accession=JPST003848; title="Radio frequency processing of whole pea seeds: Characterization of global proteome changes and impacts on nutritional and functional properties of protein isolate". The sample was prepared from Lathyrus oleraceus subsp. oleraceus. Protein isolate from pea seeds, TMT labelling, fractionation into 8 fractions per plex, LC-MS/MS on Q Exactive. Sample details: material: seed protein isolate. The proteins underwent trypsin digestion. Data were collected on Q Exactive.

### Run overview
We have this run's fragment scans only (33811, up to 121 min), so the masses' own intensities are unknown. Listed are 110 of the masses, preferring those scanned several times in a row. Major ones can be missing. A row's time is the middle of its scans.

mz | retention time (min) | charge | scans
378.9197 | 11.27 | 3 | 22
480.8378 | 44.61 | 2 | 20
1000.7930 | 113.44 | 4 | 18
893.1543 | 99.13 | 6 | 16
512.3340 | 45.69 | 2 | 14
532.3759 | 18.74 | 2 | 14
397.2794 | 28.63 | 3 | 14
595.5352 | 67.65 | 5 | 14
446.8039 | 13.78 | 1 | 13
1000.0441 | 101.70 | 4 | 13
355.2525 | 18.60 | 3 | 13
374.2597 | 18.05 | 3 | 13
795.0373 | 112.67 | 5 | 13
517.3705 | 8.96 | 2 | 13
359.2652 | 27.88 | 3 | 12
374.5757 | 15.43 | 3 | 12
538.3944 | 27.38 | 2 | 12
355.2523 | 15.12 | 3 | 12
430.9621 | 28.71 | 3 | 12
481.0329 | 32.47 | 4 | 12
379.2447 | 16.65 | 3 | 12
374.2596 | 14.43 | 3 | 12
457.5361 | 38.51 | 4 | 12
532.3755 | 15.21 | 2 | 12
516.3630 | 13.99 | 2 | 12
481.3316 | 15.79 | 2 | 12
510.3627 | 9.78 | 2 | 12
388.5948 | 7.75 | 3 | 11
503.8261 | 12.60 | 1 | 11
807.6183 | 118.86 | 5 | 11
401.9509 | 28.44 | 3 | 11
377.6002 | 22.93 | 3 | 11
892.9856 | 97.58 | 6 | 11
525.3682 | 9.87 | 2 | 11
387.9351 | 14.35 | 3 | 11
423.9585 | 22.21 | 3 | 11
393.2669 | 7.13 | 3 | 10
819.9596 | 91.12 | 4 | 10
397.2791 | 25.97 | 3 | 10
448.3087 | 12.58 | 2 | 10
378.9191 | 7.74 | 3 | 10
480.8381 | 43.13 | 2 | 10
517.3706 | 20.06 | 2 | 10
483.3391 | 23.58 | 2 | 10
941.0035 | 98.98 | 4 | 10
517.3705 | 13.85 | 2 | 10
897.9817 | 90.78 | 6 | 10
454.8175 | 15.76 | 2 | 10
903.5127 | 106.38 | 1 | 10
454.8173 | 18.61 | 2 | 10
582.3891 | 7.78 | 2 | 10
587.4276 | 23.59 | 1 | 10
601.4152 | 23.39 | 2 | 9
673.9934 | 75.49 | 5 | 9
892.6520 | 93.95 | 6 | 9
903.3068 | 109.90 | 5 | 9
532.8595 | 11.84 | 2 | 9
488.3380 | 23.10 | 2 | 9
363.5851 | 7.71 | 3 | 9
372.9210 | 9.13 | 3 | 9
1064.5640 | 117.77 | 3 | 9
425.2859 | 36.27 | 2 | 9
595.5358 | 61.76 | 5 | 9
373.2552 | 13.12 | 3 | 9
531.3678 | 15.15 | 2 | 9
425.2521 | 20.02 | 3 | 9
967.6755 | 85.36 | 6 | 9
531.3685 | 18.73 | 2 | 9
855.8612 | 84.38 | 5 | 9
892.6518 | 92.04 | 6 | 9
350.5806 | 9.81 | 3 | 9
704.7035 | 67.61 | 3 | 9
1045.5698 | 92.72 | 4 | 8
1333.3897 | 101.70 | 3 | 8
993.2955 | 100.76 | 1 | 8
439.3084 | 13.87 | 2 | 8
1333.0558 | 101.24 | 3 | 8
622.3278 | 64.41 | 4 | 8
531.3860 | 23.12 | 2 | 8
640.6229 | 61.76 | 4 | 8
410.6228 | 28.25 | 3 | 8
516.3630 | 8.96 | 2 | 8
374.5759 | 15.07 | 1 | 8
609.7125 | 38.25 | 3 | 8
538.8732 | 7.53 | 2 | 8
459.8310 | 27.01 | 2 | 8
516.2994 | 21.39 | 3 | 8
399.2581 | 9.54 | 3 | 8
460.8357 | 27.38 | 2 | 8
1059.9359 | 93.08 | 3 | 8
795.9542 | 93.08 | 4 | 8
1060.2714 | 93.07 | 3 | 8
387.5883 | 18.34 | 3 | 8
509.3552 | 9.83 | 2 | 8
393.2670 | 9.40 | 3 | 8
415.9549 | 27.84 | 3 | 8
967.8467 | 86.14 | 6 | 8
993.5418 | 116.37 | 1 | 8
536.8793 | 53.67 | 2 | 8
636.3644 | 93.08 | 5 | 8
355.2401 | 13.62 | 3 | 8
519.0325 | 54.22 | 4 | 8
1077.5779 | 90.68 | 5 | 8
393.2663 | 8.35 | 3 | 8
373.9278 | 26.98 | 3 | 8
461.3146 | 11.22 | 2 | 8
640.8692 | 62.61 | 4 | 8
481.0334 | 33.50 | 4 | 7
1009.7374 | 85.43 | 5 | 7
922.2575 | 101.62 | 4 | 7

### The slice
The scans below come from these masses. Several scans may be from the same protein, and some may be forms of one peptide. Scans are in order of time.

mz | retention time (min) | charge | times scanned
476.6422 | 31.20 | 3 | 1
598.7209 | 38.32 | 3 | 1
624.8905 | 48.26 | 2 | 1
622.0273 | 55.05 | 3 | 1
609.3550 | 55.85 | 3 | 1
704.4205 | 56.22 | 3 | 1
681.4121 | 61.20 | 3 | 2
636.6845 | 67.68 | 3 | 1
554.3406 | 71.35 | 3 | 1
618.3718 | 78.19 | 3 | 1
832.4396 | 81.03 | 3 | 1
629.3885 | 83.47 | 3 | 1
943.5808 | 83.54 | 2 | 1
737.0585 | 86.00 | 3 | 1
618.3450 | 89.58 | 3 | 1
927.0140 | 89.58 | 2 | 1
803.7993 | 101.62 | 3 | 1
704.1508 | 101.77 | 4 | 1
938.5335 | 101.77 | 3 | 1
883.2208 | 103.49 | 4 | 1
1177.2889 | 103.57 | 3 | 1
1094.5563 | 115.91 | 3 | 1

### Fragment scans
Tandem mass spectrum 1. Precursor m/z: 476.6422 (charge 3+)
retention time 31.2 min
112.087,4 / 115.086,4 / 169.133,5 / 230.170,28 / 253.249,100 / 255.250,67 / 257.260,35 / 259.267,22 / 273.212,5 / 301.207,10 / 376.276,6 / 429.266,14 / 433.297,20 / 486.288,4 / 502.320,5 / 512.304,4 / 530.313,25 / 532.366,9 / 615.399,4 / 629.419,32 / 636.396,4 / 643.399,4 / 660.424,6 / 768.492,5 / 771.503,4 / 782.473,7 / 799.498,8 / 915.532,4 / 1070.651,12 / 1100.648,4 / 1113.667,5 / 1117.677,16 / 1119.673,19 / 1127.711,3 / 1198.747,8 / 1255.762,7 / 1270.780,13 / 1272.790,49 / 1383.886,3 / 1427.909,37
Plausible peptides:
1) [TMT6plex]-AQTIRPVGK[TMT6plex] (high)
Identified fragments:
  112.087 immonium R-NH3
  230.170 whole tag
  273.212 a1
  301.207 b1
  376.276 y1
  429.266 b2
  433.297 y2
  502.320 a3
  512.304 b3-H2O
  530.313 b3
  532.366 y3
  615.399 a4
  629.419 y4
  643.399 b4
  768.492 y5-NH3
  771.503 a5
  782.473 b5-NH3
  799.498 b5
  1127.711 y8
  1427.909 precursor

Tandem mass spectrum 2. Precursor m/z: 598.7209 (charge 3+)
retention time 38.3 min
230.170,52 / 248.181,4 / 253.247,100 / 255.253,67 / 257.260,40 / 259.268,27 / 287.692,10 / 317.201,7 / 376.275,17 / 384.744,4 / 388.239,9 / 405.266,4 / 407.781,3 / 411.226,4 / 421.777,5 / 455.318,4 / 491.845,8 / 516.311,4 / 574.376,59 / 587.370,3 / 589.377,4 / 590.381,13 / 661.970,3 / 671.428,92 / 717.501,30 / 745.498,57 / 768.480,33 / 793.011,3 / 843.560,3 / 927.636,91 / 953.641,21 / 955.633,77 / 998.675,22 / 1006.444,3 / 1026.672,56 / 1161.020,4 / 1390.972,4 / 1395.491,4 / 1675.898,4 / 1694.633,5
Plausible peptides:
1) [TMT6plex]-SAK[TMT6plex]PIAPPPTK[TMT6plex] (high)
Identified fragments:
  230.170 whole tag
  287.692 y3²⁺
  317.201 b1
  376.275 y1
  384.744 y5²⁺
  388.239 b2
  421.777 b4²⁺
  455.318 internal K[TMT6plex]P
  574.376 y3
  671.428 y4
  717.501 a3
  745.498 b3
  768.480 y5
  927.636 a5
  955.633 b5
  998.675 a6
  1026.672 b6

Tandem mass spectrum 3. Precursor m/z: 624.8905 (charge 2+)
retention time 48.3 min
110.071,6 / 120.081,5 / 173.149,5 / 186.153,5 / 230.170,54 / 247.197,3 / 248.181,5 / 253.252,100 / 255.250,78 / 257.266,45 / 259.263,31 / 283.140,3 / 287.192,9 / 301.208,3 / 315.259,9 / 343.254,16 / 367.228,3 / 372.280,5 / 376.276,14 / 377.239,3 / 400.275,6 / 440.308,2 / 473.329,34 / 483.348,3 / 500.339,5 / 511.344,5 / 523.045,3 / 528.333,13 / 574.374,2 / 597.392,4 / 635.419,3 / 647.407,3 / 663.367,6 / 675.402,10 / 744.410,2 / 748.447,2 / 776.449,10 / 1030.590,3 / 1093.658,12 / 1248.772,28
Plausible peptides:
1) [TMT6plex]-GLQFTPK[TMT6plex] (high)
Identified fragments:
  120.081 immonium F
  230.170 whole tag
  287.192 b1
  372.280 a2
  376.276 y1
  400.275 b2
  473.329 y2
  500.339 a3
  528.333 b3
  574.374 y3
  647.407 a4
  675.402 b4
  776.449 b5
  1248.772 precursor

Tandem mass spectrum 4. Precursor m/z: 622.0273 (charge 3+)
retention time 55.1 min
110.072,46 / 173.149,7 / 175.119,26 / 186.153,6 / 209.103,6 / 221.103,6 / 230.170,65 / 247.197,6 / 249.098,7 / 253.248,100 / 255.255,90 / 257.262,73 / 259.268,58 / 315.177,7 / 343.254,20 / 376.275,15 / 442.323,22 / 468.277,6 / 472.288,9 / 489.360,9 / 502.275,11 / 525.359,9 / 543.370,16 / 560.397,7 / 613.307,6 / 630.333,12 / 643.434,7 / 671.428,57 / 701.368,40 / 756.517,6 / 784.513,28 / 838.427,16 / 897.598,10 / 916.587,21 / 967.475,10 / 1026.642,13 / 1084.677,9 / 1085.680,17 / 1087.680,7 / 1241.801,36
Plausible peptides:
1) [TMT6plex]-LVTQLLEHAQGQAAR (high)
Identified fragments:
  110.072 immonium H
  175.119 y1
  230.170 whole tag
  343.254 b1
  442.323 b2
  502.275 y5
  525.359 b3-H2O
  543.370 b3
  613.307 y6-NH3
  630.333 y6
  643.434 a4
  671.428 b4
  701.368 y7
  756.517 a5
  784.513 b5
  838.427 y8
  897.598 b6
  967.475 y9
  1026.642 b7

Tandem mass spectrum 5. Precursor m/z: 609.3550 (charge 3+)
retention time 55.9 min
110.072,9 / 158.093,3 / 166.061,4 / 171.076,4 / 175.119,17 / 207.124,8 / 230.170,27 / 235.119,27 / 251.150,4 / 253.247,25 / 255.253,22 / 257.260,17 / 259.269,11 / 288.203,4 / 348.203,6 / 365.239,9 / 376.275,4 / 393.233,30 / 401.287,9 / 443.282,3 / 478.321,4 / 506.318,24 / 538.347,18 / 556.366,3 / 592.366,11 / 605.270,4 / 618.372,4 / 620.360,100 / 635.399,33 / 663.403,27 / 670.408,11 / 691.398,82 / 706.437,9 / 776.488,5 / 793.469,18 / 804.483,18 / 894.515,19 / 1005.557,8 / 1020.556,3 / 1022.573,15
Plausible peptides:
1) [TMT6plex]-YLNAIQTSAPHLLR (high)
Identified fragments:
  110.072 immonium H
  158.093 y1-NH3
  175.119 y1
  207.124 internal PH-CO
  230.170 whole tag
  235.119 internal PH
  251.150 internal HL
  288.203 y2
  348.203 internal PHL
  365.239 a1
  393.233 b1
  401.287 y3
  478.321 a2
  506.318 b2
  538.347 y4
  592.366 a3
  618.372 y5-NH3
  620.360 b3
  635.399 y5
  663.403 a4
  691.398 b4
  706.437 y6
  776.488 a5
  793.469 y7
  804.483 b5
  894.515 y8
  1005.557 y9-NH3
  1022.573 y9

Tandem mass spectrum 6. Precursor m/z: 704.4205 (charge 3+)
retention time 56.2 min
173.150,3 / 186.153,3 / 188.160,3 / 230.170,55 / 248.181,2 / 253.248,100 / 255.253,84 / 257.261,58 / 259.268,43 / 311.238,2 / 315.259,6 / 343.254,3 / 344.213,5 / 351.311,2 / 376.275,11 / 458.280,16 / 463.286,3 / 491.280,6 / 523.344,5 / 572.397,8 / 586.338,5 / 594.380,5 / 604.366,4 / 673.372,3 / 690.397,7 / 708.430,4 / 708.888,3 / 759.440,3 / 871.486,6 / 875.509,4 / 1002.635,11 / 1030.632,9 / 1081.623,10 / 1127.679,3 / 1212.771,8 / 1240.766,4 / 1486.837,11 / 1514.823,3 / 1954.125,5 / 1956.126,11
Plausible peptides:
1) [TMT6plex]-LDQSK[TMT6plex]PIYNAFK[TMT6plex] (high)
Identified fragments:
  230.170 whole tag
  315.259 a1
  343.254 b1
  376.275 y1
  458.280 b2
  523.344 y2
  586.338 b3
  594.380 y3
  673.372 b4
  708.430 y4
  759.440 b9²⁺
  871.486 y5
  1002.635 a5
  1030.632 b5
  1081.623 y7
  1127.679 b6
  1212.771 a7
  1240.766 b7

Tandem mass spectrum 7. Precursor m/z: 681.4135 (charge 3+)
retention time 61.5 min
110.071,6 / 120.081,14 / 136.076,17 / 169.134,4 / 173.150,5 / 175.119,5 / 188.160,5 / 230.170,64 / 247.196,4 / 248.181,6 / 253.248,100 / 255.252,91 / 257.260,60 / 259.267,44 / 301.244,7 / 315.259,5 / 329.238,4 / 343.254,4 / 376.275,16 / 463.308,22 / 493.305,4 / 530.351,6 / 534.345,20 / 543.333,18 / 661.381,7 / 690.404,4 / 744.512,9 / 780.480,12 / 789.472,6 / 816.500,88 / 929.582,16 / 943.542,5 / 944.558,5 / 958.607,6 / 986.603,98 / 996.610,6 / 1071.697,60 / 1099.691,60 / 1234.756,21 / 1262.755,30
Plausible peptides:
1) [TMT6plex]-K[TMT6plex]NDLGLYVFASK[TMT6plex] (high)
Identified fragments:
  120.081 immonium F
  136.076 immonium Y
  230.170 whole tag
  376.275 y1
  463.308 y2
  534.345 y3
  780.480 y5
  816.500 b3
  929.582 b4
  943.542 y6
  958.607 a5
  986.603 b5
  1071.697 a6
  1099.691 b6
  1234.756 a7
  1262.755 b7

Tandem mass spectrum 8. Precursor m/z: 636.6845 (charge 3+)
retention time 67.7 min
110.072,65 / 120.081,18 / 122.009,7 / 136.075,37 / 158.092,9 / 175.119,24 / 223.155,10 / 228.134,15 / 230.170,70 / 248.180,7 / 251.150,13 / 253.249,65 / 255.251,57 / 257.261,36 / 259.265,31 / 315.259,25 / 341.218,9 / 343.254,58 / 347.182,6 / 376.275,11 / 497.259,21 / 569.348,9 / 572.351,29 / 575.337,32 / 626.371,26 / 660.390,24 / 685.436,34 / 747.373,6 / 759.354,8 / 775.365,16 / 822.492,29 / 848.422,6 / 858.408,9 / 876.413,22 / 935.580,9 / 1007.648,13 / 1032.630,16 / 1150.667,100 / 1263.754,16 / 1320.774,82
Plausible peptides:
1) [+229.1629]-IPEGC[+45.9877]TPIHLNLVAR (fairly high)
Identified fragments:
  110.072 immonium H
  158.092 y1-NH3
  175.119 y1
  230.170 whole tag
  315.259 a1
  341.218 internal LNL
  343.254 b1
  569.348 b3
  572.351 y5
  626.371 b4
  685.436 y6
  747.373 a5
  775.365 b5
  822.492 y7
  848.422 a6
  858.408 b6-H2O
  876.413 b6
  935.580 y8
  1032.630 y9

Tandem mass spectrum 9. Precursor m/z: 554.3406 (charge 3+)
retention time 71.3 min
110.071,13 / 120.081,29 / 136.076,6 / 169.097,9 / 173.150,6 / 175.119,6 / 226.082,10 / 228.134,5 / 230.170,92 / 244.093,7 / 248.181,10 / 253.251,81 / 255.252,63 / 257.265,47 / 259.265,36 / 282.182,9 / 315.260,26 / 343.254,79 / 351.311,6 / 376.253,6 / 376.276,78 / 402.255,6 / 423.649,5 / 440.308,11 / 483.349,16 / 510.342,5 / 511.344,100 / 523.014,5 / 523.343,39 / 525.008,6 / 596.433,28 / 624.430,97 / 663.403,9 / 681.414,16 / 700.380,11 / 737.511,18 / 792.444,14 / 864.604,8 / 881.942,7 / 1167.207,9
Plausible peptides:
1) [TMT6plex]-LPALLNEGTFK[TMT6plex] (high)
Identified fragments:
  120.081 immonium F
  169.097 internal PA
  226.082 internal NE-H2O
  228.134 internal LN
  230.170 whole tag
  244.093 internal NE
  282.182 internal PAL
  315.260 a1
  343.254 b1
  376.276 y1
  440.308 b2
  483.349 a3
  511.344 b3
  523.343 y2
  596.433 a4
  624.430 b4
  663.403 y4-H2O
  681.414 y4
  737.511 b5
  792.444 y5-H2O

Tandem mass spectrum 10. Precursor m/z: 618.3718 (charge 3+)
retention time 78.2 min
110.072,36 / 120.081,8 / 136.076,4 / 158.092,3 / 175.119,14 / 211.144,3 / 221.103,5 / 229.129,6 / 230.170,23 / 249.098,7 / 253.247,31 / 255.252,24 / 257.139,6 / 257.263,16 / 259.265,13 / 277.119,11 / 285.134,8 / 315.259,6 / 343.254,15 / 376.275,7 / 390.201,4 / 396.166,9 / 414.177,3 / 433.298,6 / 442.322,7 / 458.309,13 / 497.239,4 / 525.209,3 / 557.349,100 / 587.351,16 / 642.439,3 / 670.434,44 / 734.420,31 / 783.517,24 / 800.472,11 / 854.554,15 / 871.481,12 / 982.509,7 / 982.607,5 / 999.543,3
Plausible peptides:
1) [TMT6plex]-LVDILAQHFEIVAR (fairly high)
Identified fragments:
  110.072 immonium H
  120.081 immonium F
  158.092 y1-NH3
  175.119 y1
  229.129 y2-NH3
  230.170 whole tag
  257.139 internal HF-CO
  277.119 internal FE
  285.134 internal HF
  315.259 a1
  343.254 b1
  390.201 internal FEI
  396.166 internal HFE-H2O
  414.177 internal HFE
  442.322 b2
  458.309 y4
  557.349 b3
  587.351 y5
  642.439 a4
  670.434 b4
  734.420 y6
  783.517 b5
  854.554 b6
  871.481 y7
  982.509 y8-NH3
  982.607 b7
  999.543 y8

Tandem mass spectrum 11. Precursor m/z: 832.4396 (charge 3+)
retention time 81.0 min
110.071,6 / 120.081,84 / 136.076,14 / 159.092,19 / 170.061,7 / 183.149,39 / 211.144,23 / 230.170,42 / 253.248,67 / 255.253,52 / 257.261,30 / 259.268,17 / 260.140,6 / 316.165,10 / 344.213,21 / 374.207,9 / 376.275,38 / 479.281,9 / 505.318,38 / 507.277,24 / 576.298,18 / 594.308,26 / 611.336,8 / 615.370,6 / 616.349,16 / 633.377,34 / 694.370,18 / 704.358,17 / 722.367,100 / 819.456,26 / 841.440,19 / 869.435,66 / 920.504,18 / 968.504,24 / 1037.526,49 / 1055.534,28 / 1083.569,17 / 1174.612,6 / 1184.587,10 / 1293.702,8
Plausible peptides:
1) [TMT6plex]-NYSQFVSFPIYTWQEK[TMT6plex] (high)
Identified fragments:
  120.081 immonium F
  136.076 immonium Y
  159.092 immonium W
  183.149 internal PI-CO
  211.144 internal PI
  230.170 whole tag
  344.213 b1
  374.207 internal PIY
  376.275 y1
  479.281 a2
  505.318 y2
  507.277 b2
  576.298 b3-H2O
  594.308 b3
  615.370 y3-H2O
  616.349 y3-NH3
  633.377 y3
  694.370 a4
  704.358 b4-H2O
  722.367 b4
  819.456 y4
  841.440 a5
  869.435 b5
  920.504 y5
  968.504 b6
  1037.526 b7-H2O
  1055.534 b7
  1083.569 y6
  1184.587 b8-H2O
  1293.702 y8

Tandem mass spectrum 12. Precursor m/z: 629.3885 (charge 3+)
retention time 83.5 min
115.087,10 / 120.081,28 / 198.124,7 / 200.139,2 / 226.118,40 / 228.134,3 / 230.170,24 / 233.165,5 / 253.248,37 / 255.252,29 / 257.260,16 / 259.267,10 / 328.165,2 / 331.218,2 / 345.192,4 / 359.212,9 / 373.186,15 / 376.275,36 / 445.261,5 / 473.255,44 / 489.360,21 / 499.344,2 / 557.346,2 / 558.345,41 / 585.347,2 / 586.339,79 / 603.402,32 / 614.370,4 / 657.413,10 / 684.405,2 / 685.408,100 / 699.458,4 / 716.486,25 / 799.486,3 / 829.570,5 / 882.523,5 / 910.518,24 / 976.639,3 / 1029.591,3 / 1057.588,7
Plausible peptides:
1) [TMT6plex]-ENIVPQFILNLK[TMT6plex] (high)
Identified fragments:
  120.081 immonium F
  198.124 internal PQ-CO
  200.139 internal NI-CO
  226.118 internal PQ
  228.134 internal NI
  230.170 whole tag
  331.218 a1
  359.212 b1
  373.186 internal PQF
  376.275 y1
  445.261 a2
  473.255 b2
  489.360 y2
  558.345 a3
  586.339 b3
  603.402 y3
  657.413 a4
  685.408 b4
  699.458 y4-NH3
  716.486 y4
  829.570 y5
  882.523 a6
  910.518 b6
  976.639 y6
  1029.591 a7
  1057.588 b7

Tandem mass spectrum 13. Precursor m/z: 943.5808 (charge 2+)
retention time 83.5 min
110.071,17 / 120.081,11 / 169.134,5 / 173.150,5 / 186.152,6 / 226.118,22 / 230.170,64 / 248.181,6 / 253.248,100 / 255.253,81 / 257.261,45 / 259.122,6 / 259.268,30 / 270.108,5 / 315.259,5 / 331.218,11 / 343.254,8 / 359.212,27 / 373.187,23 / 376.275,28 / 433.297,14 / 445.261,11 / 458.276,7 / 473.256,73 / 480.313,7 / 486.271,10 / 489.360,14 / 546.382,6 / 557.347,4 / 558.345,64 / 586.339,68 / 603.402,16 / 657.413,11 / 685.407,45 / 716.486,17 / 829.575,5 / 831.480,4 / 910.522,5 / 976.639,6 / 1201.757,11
The same neutral mass as scan 12, in a different charge state and at about the same time. Shared peaks include that scan's b4, b6, y1, y2, y3, y4, y5 and y6.
Plausible peptides:
1) [TMT6plex]-ENIVPQFILNLK[TMT6plex] (high)
Identified fragments:
  120.081 immonium F
  226.118 internal PQ
  230.170 whole tag
  331.218 a1
  359.212 b1
  373.187 internal PQF
  376.275 y1
  445.261 a2
  473.256 b2
  480.313 y6-NH3²⁺
  486.271 internal PQFI
  489.360 y2
  558.345 a3
  586.339 b3
  603.402 y3
  657.413 a4
  685.407 b4
  716.486 y4
  829.575 y5
  910.522 b6
  976.639 y6
  1201.757 y8

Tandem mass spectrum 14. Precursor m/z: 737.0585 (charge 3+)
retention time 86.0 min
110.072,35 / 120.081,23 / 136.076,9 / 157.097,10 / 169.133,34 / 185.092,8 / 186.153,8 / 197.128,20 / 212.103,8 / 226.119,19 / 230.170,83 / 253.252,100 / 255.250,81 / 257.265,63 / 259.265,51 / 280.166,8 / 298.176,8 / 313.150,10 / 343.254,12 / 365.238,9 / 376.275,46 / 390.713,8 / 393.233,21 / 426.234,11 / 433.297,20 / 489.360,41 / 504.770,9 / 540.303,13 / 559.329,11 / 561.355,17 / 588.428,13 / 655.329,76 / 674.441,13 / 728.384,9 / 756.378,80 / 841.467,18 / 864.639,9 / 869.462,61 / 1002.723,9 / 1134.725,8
Plausible peptides:
1) [+229.1629]-YFDTIPVTSSMC[+45.9877]VLK[+229.1629] isolated at M+1 (fairly high)
Identified fragments:
  120.081 immonium F
  136.076 immonium Y
  230.170 whole tag
  280.166 internal PVT-H2O
  298.176 internal PVT
  365.238 a1
  376.275 y1
  393.233 b1
  489.360 y2
  540.303 b2
  588.428 y3
  655.329 b3
  728.384 a4
  756.378 b4
  841.467 a5
  869.462 b5

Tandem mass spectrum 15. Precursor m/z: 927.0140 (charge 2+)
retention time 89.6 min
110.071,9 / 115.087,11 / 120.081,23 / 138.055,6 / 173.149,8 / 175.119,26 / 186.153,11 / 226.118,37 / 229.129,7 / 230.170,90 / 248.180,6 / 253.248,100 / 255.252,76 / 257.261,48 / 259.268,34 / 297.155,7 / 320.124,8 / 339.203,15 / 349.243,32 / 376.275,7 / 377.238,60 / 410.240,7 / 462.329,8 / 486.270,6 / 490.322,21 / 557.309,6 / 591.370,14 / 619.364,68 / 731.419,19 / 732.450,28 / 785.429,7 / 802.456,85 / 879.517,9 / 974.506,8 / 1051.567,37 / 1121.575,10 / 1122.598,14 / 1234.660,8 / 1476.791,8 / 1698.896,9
Plausible peptides:
1) [TMT6plex]-FIEIFGDAPQLFAR (high)
Identified fragments:
  120.081 immonium F
  175.119 y1
  226.118 internal PQ
  229.129 y2-NH3
  230.170 whole tag
  297.155 internal APQ
  320.124 internal FGD
  339.203 internal PQL
  349.243 a1
  377.238 b1
  410.240 internal APQL
  462.329 a2
  486.270 internal PQLF
  490.322 b2
  557.309 internal PQLFA
  591.370 a3
  619.364 b3
  731.419 y6
  732.450 b4
  785.429 y7-NH3
  802.456 y7
  879.517 b5
  974.506 y9
  1051.567 b7
  1121.575 y10
  1122.598 b8
  1234.660 y11
  1476.791 y13

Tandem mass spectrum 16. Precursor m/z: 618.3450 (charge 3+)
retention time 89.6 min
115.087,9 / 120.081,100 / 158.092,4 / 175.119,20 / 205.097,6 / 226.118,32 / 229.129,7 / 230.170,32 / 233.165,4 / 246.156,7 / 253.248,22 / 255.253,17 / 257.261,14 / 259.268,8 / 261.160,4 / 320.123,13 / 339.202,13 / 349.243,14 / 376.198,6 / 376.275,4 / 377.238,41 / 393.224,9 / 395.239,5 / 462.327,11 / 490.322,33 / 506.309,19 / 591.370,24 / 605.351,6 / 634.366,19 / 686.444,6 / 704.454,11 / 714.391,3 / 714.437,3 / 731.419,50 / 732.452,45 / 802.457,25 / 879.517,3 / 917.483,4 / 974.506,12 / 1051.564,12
Same neutral mass as scan 15, at another charge and at about the same time. Recurring here: that scan's b2, b4, b5, b7, y1, y6, y7 and y9.
Plausible peptides:
1) [TMT6plex]-FIEIFGDAPQLFAR (high)
Identified fragments:
  120.081 immonium F
  158.092 y1-NH3
  175.119 y1
  205.097 internal FG
  226.118 internal PQ
  229.129 y2-NH3
  230.170 whole tag
  233.165 internal IF-CO
  246.156 y2
  261.160 internal IF
  320.123 internal FGD
  339.202 internal PQL
  349.243 a1
  376.198 y3-NH3
  377.238 b1
  393.224 y3
  462.327 a2
  490.322 b2
  506.309 y4
  591.370 a3
  634.366 y5
  704.454 a4
  714.391 y6-NH3
  714.437 b4-H2O
  731.419 y6
  732.452 b4
  802.457 y7
  879.517 b5
  917.483 y8
  974.506 y9
  1051.564 b7

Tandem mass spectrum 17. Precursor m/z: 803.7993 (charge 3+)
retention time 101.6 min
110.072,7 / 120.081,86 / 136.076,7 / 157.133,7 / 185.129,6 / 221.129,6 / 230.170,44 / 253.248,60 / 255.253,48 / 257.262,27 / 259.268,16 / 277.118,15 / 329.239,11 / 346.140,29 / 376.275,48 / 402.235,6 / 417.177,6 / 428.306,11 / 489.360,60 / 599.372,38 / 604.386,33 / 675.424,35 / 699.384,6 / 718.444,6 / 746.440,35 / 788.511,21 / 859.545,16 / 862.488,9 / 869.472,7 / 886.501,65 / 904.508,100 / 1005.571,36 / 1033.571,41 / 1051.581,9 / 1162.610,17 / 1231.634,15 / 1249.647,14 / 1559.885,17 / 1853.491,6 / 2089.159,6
Plausible peptides:
1) [TMT6plex]-VVGNFGTFESAVLAIADLK[TMT6plex] (high)
Identified fragments:
  120.081 immonium F
  157.133 internal LA-CO
  185.129 internal LA
  230.170 whole tag
  277.118 internal FE
  329.239 b1
  376.275 y1
  428.306 b2
  489.360 y2
  599.372 b4
  604.386 y3
  675.424 y4
  718.444 a5
  746.440 b5
  788.511 y5
  859.545 y6
  886.501 b7-H2O
  904.508 b7
  1033.571 b8-H2O
  1051.581 b8
  1162.610 b9-H2O
  1249.647 b10-H2O

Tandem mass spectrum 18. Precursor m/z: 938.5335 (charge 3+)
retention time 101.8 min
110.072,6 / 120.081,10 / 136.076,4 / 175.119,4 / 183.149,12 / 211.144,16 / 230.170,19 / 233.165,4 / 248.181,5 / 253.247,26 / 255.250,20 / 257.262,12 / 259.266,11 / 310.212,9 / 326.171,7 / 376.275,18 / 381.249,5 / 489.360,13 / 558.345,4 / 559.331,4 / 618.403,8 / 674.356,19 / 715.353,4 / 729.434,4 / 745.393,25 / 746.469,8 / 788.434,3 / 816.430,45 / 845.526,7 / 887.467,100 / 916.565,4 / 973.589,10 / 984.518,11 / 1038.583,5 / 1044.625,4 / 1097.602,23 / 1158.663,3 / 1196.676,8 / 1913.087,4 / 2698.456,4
Plausible peptides:
1) [TMT6plex]-SLEDAAAPLVAFLQNAGAVQELK[TMT6plex] (high)
Identified fragments:
  120.081 immonium F
  183.149 internal PL-CO
  211.144 internal PL
  230.170 whole tag
  310.212 internal PLV
  376.275 y1
  381.249 internal APLV
  489.360 y2
  559.331 b3
  618.403 y3
  674.356 b4
  729.434 y4-NH3
  745.393 b5
  788.434 a6
  816.430 b6
  845.526 y5
  887.467 b7
  916.565 y6
  973.589 y7
  984.518 b8
  1044.625 y8
  1097.602 b9
  1158.663 y9
  1196.676 b10

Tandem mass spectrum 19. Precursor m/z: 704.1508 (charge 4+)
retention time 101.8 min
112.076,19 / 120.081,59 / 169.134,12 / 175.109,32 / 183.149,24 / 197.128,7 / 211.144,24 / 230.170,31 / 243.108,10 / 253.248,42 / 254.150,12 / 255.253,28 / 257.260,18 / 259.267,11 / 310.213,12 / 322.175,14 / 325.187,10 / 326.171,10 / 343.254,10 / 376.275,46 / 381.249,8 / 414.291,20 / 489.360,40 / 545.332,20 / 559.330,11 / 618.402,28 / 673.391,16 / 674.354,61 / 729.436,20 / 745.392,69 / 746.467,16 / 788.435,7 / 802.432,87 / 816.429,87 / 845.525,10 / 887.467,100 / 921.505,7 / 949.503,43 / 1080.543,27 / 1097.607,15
The same neutral mass as scan 18, in a different charge state and at about the same time. The peaks in common include scan 18's b5, b6, b7, b9, y1, y2, y3 and y5.
Plausible peptides:
1) [TMT6plex]-SLEDAAAPLVAFLQNAGAVQELK[TMT6plex] (high)
Identified fragments:
  120.081 immonium F
  183.149 internal PL-CO
  211.144 internal PL
  230.170 whole tag
  243.108 internal QN
  310.213 internal PLV
  376.275 y1
  381.249 internal APLV
  489.360 y2
  559.330 b3
  618.402 y3
  674.354 b4
  729.436 y4-NH3
  745.392 b5
  746.467 y4
  788.435 a6
  816.429 b6
  845.525 y5
  887.467 b7
  1097.607 b9

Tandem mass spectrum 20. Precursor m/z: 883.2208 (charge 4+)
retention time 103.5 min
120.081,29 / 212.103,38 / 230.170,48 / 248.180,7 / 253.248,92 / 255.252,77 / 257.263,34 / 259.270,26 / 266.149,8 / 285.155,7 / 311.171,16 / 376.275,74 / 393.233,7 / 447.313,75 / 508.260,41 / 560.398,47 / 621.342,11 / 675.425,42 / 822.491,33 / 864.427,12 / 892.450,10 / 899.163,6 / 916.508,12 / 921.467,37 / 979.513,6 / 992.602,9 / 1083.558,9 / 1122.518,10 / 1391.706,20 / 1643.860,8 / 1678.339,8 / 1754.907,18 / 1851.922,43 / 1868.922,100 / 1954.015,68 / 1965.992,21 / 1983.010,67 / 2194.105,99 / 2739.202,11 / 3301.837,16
Plausible peptides:
1) [TMT6plex]-YDINEEELRPFFSLPNVMNGLFDLAK[TMT6plex] (high)
Identified fragments:
  120.081 immonium F
  212.103 internal PN
  230.170 whole tag
  285.155 internal NGL
  311.171 internal PNV
  376.275 y1
  393.233 b1
  447.313 y2
  508.260 b2
  560.398 y3
  621.342 b3
  675.425 y4
  822.491 y5
  864.427 b5
  992.602 y7
  1122.518 b7
  1391.706 b9
  1851.922 b13-H2O
  1965.992 b14-NH3
  1983.010 b14
  2194.105 b16

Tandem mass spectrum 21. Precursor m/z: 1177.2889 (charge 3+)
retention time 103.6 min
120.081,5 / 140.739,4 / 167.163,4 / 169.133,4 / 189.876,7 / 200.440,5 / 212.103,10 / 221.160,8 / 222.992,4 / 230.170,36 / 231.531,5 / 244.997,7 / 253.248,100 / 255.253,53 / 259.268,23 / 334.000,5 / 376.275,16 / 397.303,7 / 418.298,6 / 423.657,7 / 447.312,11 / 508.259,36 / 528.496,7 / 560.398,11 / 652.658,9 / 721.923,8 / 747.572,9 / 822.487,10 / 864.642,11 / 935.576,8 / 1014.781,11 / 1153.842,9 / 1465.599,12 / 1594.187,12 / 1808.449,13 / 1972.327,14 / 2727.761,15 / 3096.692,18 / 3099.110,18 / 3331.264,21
The same neutral mass as scan 20, in a different charge state and at about the same time. Recurring here: that scan's b2, y1, y2, y3 and y5.
Plausible peptides:
1) [TMT6plex]-YDINEEELRPFFSLPNVMNGLFDLAK[TMT6plex] (low)
Identified fragments:
  120.081 immonium F
  230.170 whole tag
  376.275 y1
  447.312 y2
  508.259 b2
  560.398 y3
  822.487 y5
  935.576 y6

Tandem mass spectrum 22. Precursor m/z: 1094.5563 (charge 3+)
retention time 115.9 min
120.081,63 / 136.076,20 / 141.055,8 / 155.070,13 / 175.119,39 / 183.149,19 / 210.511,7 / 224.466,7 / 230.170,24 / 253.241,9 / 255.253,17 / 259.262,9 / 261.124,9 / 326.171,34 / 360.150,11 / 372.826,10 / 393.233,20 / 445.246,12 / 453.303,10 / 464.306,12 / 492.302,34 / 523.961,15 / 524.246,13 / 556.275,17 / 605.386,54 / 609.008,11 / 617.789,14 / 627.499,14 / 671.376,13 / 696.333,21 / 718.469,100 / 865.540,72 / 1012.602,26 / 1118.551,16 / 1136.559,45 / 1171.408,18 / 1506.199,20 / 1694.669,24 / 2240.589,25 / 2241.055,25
Plausible peptides:
1) [+229.1629]-YVILFFYPLDFTFVC[+45.9877]PTEITAFSDR isolated at M+2 (fairly high)
Identified fragments:
  120.081 immonium F
  136.076 immonium Y
  175.119 y1
  230.170 whole tag
  261.124 internal YP
  326.171 internal PLD
  360.150 y3-NH3
  393.233 b1
  464.306 a2
  492.302 b2
  524.246 y4
  605.386 b3
  696.333 y6
  718.469 b4
  865.540 b5
  1012.602 b6
  1118.551 y10-H2O
  1136.559 y10

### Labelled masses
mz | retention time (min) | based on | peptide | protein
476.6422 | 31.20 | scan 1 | [TMT6plex]-AQTIRPVGK[TMT6plex] | aspartate--tRNA ligase (A0A9D4W273)
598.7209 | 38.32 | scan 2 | [TMT6plex]-SAK[TMT6plex]PIAPPPTK[TMT6plex] | PURA
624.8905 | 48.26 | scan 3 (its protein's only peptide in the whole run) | [TMT6plex]-GLQFTPK[TMT6plex] | DNA damage-binding protein 1 (A0A9D5AB44) (rests on one peptide)
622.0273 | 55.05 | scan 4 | [TMT6plex]-LVTQLLEHAQGQAAR | Eukaryotic translation initiation factor 3 subunit E (A0A9D4X241)
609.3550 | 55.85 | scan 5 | [TMT6plex]-YLNAIQTSAPHLLR | Eukaryotic translation initiation factor 3 subunit E (A0A9D4X241)
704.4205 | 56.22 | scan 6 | [TMT6plex]-LDQSK[TMT6plex]PIYNAFK[TMT6plex] | oligopeptidase A (A0A9D5BCB2)
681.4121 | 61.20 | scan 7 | [TMT6plex]-K[TMT6plex]NDLGLYVFASK[TMT6plex] | Galactokinase (A0A9D5AQB7)
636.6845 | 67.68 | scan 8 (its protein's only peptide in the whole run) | [+229.1629]-IPEGC[+45.9877]TPIHLNLVAR | Multiple inositol polyphosphate phosphatase 1 (A0A9D4WTP7) (rests on one peptide)
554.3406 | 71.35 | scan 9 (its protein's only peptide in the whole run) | [TMT6plex]-LPALLNEGTFK[TMT6plex] | Chalcone-flavonone isomerase family protein (A0A9D5ADT0) (rests on one peptide)
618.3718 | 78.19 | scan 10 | [TMT6plex]-LVDILAQHFEIVAR | PURA
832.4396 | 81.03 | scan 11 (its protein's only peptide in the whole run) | [TMT6plex]-NYSQFVSFPIYTWQEK[TMT6plex] | Histidine kinase/HSP90-like ATPase domain-containing protein (A0A9D4YFN9) (rests on one peptide)
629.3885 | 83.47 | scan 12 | [TMT6plex]-ENIVPQFILNLK[TMT6plex] | Galactokinase (A0A9D5AQB7)
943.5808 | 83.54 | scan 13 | [TMT6plex]-ENIVPQFILNLK[TMT6plex] | Galactokinase (A0A9D5AQB7)
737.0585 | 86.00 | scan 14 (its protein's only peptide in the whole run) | [+229.1629]-YFDTIPVTSSMC[+45.9877]VLK[+229.1629] isolated at M+1 | DNA damage-binding protein 1 (A0A9D5AB44) (rests on one peptide)
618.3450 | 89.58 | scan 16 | [TMT6plex]-FIEIFGDAPQLFAR | Galactokinase (A0A9D5AQB7)
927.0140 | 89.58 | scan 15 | [TMT6plex]-FIEIFGDAPQLFAR | Galactokinase (A0A9D5AQB7)
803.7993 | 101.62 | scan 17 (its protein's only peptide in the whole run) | [TMT6plex]-VVGNFGTFESAVLAIADLK[TMT6plex] | Saccharopine dehydrogenase NADP binding domain-containing protein (A0A9D5BFY4) (rests on one peptide)
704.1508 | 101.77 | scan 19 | [TMT6plex]-SLEDAAAPLVAFLQNAGAVQELK[TMT6plex] | Eukaryotic translation initiation factor 3 subunit E (A0A9D4X241)
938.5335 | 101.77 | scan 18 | [TMT6plex]-SLEDAAAPLVAFLQNAGAVQELK[TMT6plex] | Eukaryotic translation initiation factor 3 subunit E (A0A9D4X241)
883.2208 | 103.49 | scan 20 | [TMT6plex]-YDINEEELRPFFSLPNVMNGLFDLAK[TMT6plex] | oligopeptidase A (A0A9D5BCB2)
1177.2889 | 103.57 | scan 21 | [TMT6plex]-YDINEEELRPFFSLPNVMNGLFDLAK[TMT6plex] (uncertain) | oligopeptidase A (A0A9D5BCB2), if the peptide is right
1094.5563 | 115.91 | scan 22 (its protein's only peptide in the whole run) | [+229.1629]-YVILFFYPLDFTFVC[+45.9877]PTEITAFSDR isolated at M+2 | thioredoxin-dependent peroxiredoxin (A0A9D4XUG1) (rests on one peptide)

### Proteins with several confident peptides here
- Scans 2 and 10: 2 peptides of Adenylosuccinate synthetase, chloroplastic (PURA, A0A9D5AYP6). These scans cover residues 37-47 and 80-93 of its 486 residues.
- Scans 3 and 14: 2 peptides of DNA damage-binding protein 1 (KIW84_066389, A0A9D5AB44). These scans cover residues 325-339 and 909-915 of its 1214 residues.
- Scans 4, 5, 18 and 19: 3 peptides of Eukaryotic translation initiation factor 3 subunit E (KIW84_056879, A0A9D4X241). These scans cover residues 85-107, 240-253 and 424-438 of its 438 residues.
- Scans 6 and 20: 2 peptides of oligopeptidase A (KIW84_023900, A0A9D5BCB2). These scans cover residues 193-204 and 442-467 of its 787 residues. Scan 21 may belong here too.
- Scans 7, 12, 13, 15 and 16: 3 peptides of Galactokinase (KIW84_040829, A0A9D5AQB7). These scans cover residues 39-52, 450-461 and 476-487 of its 497 residues.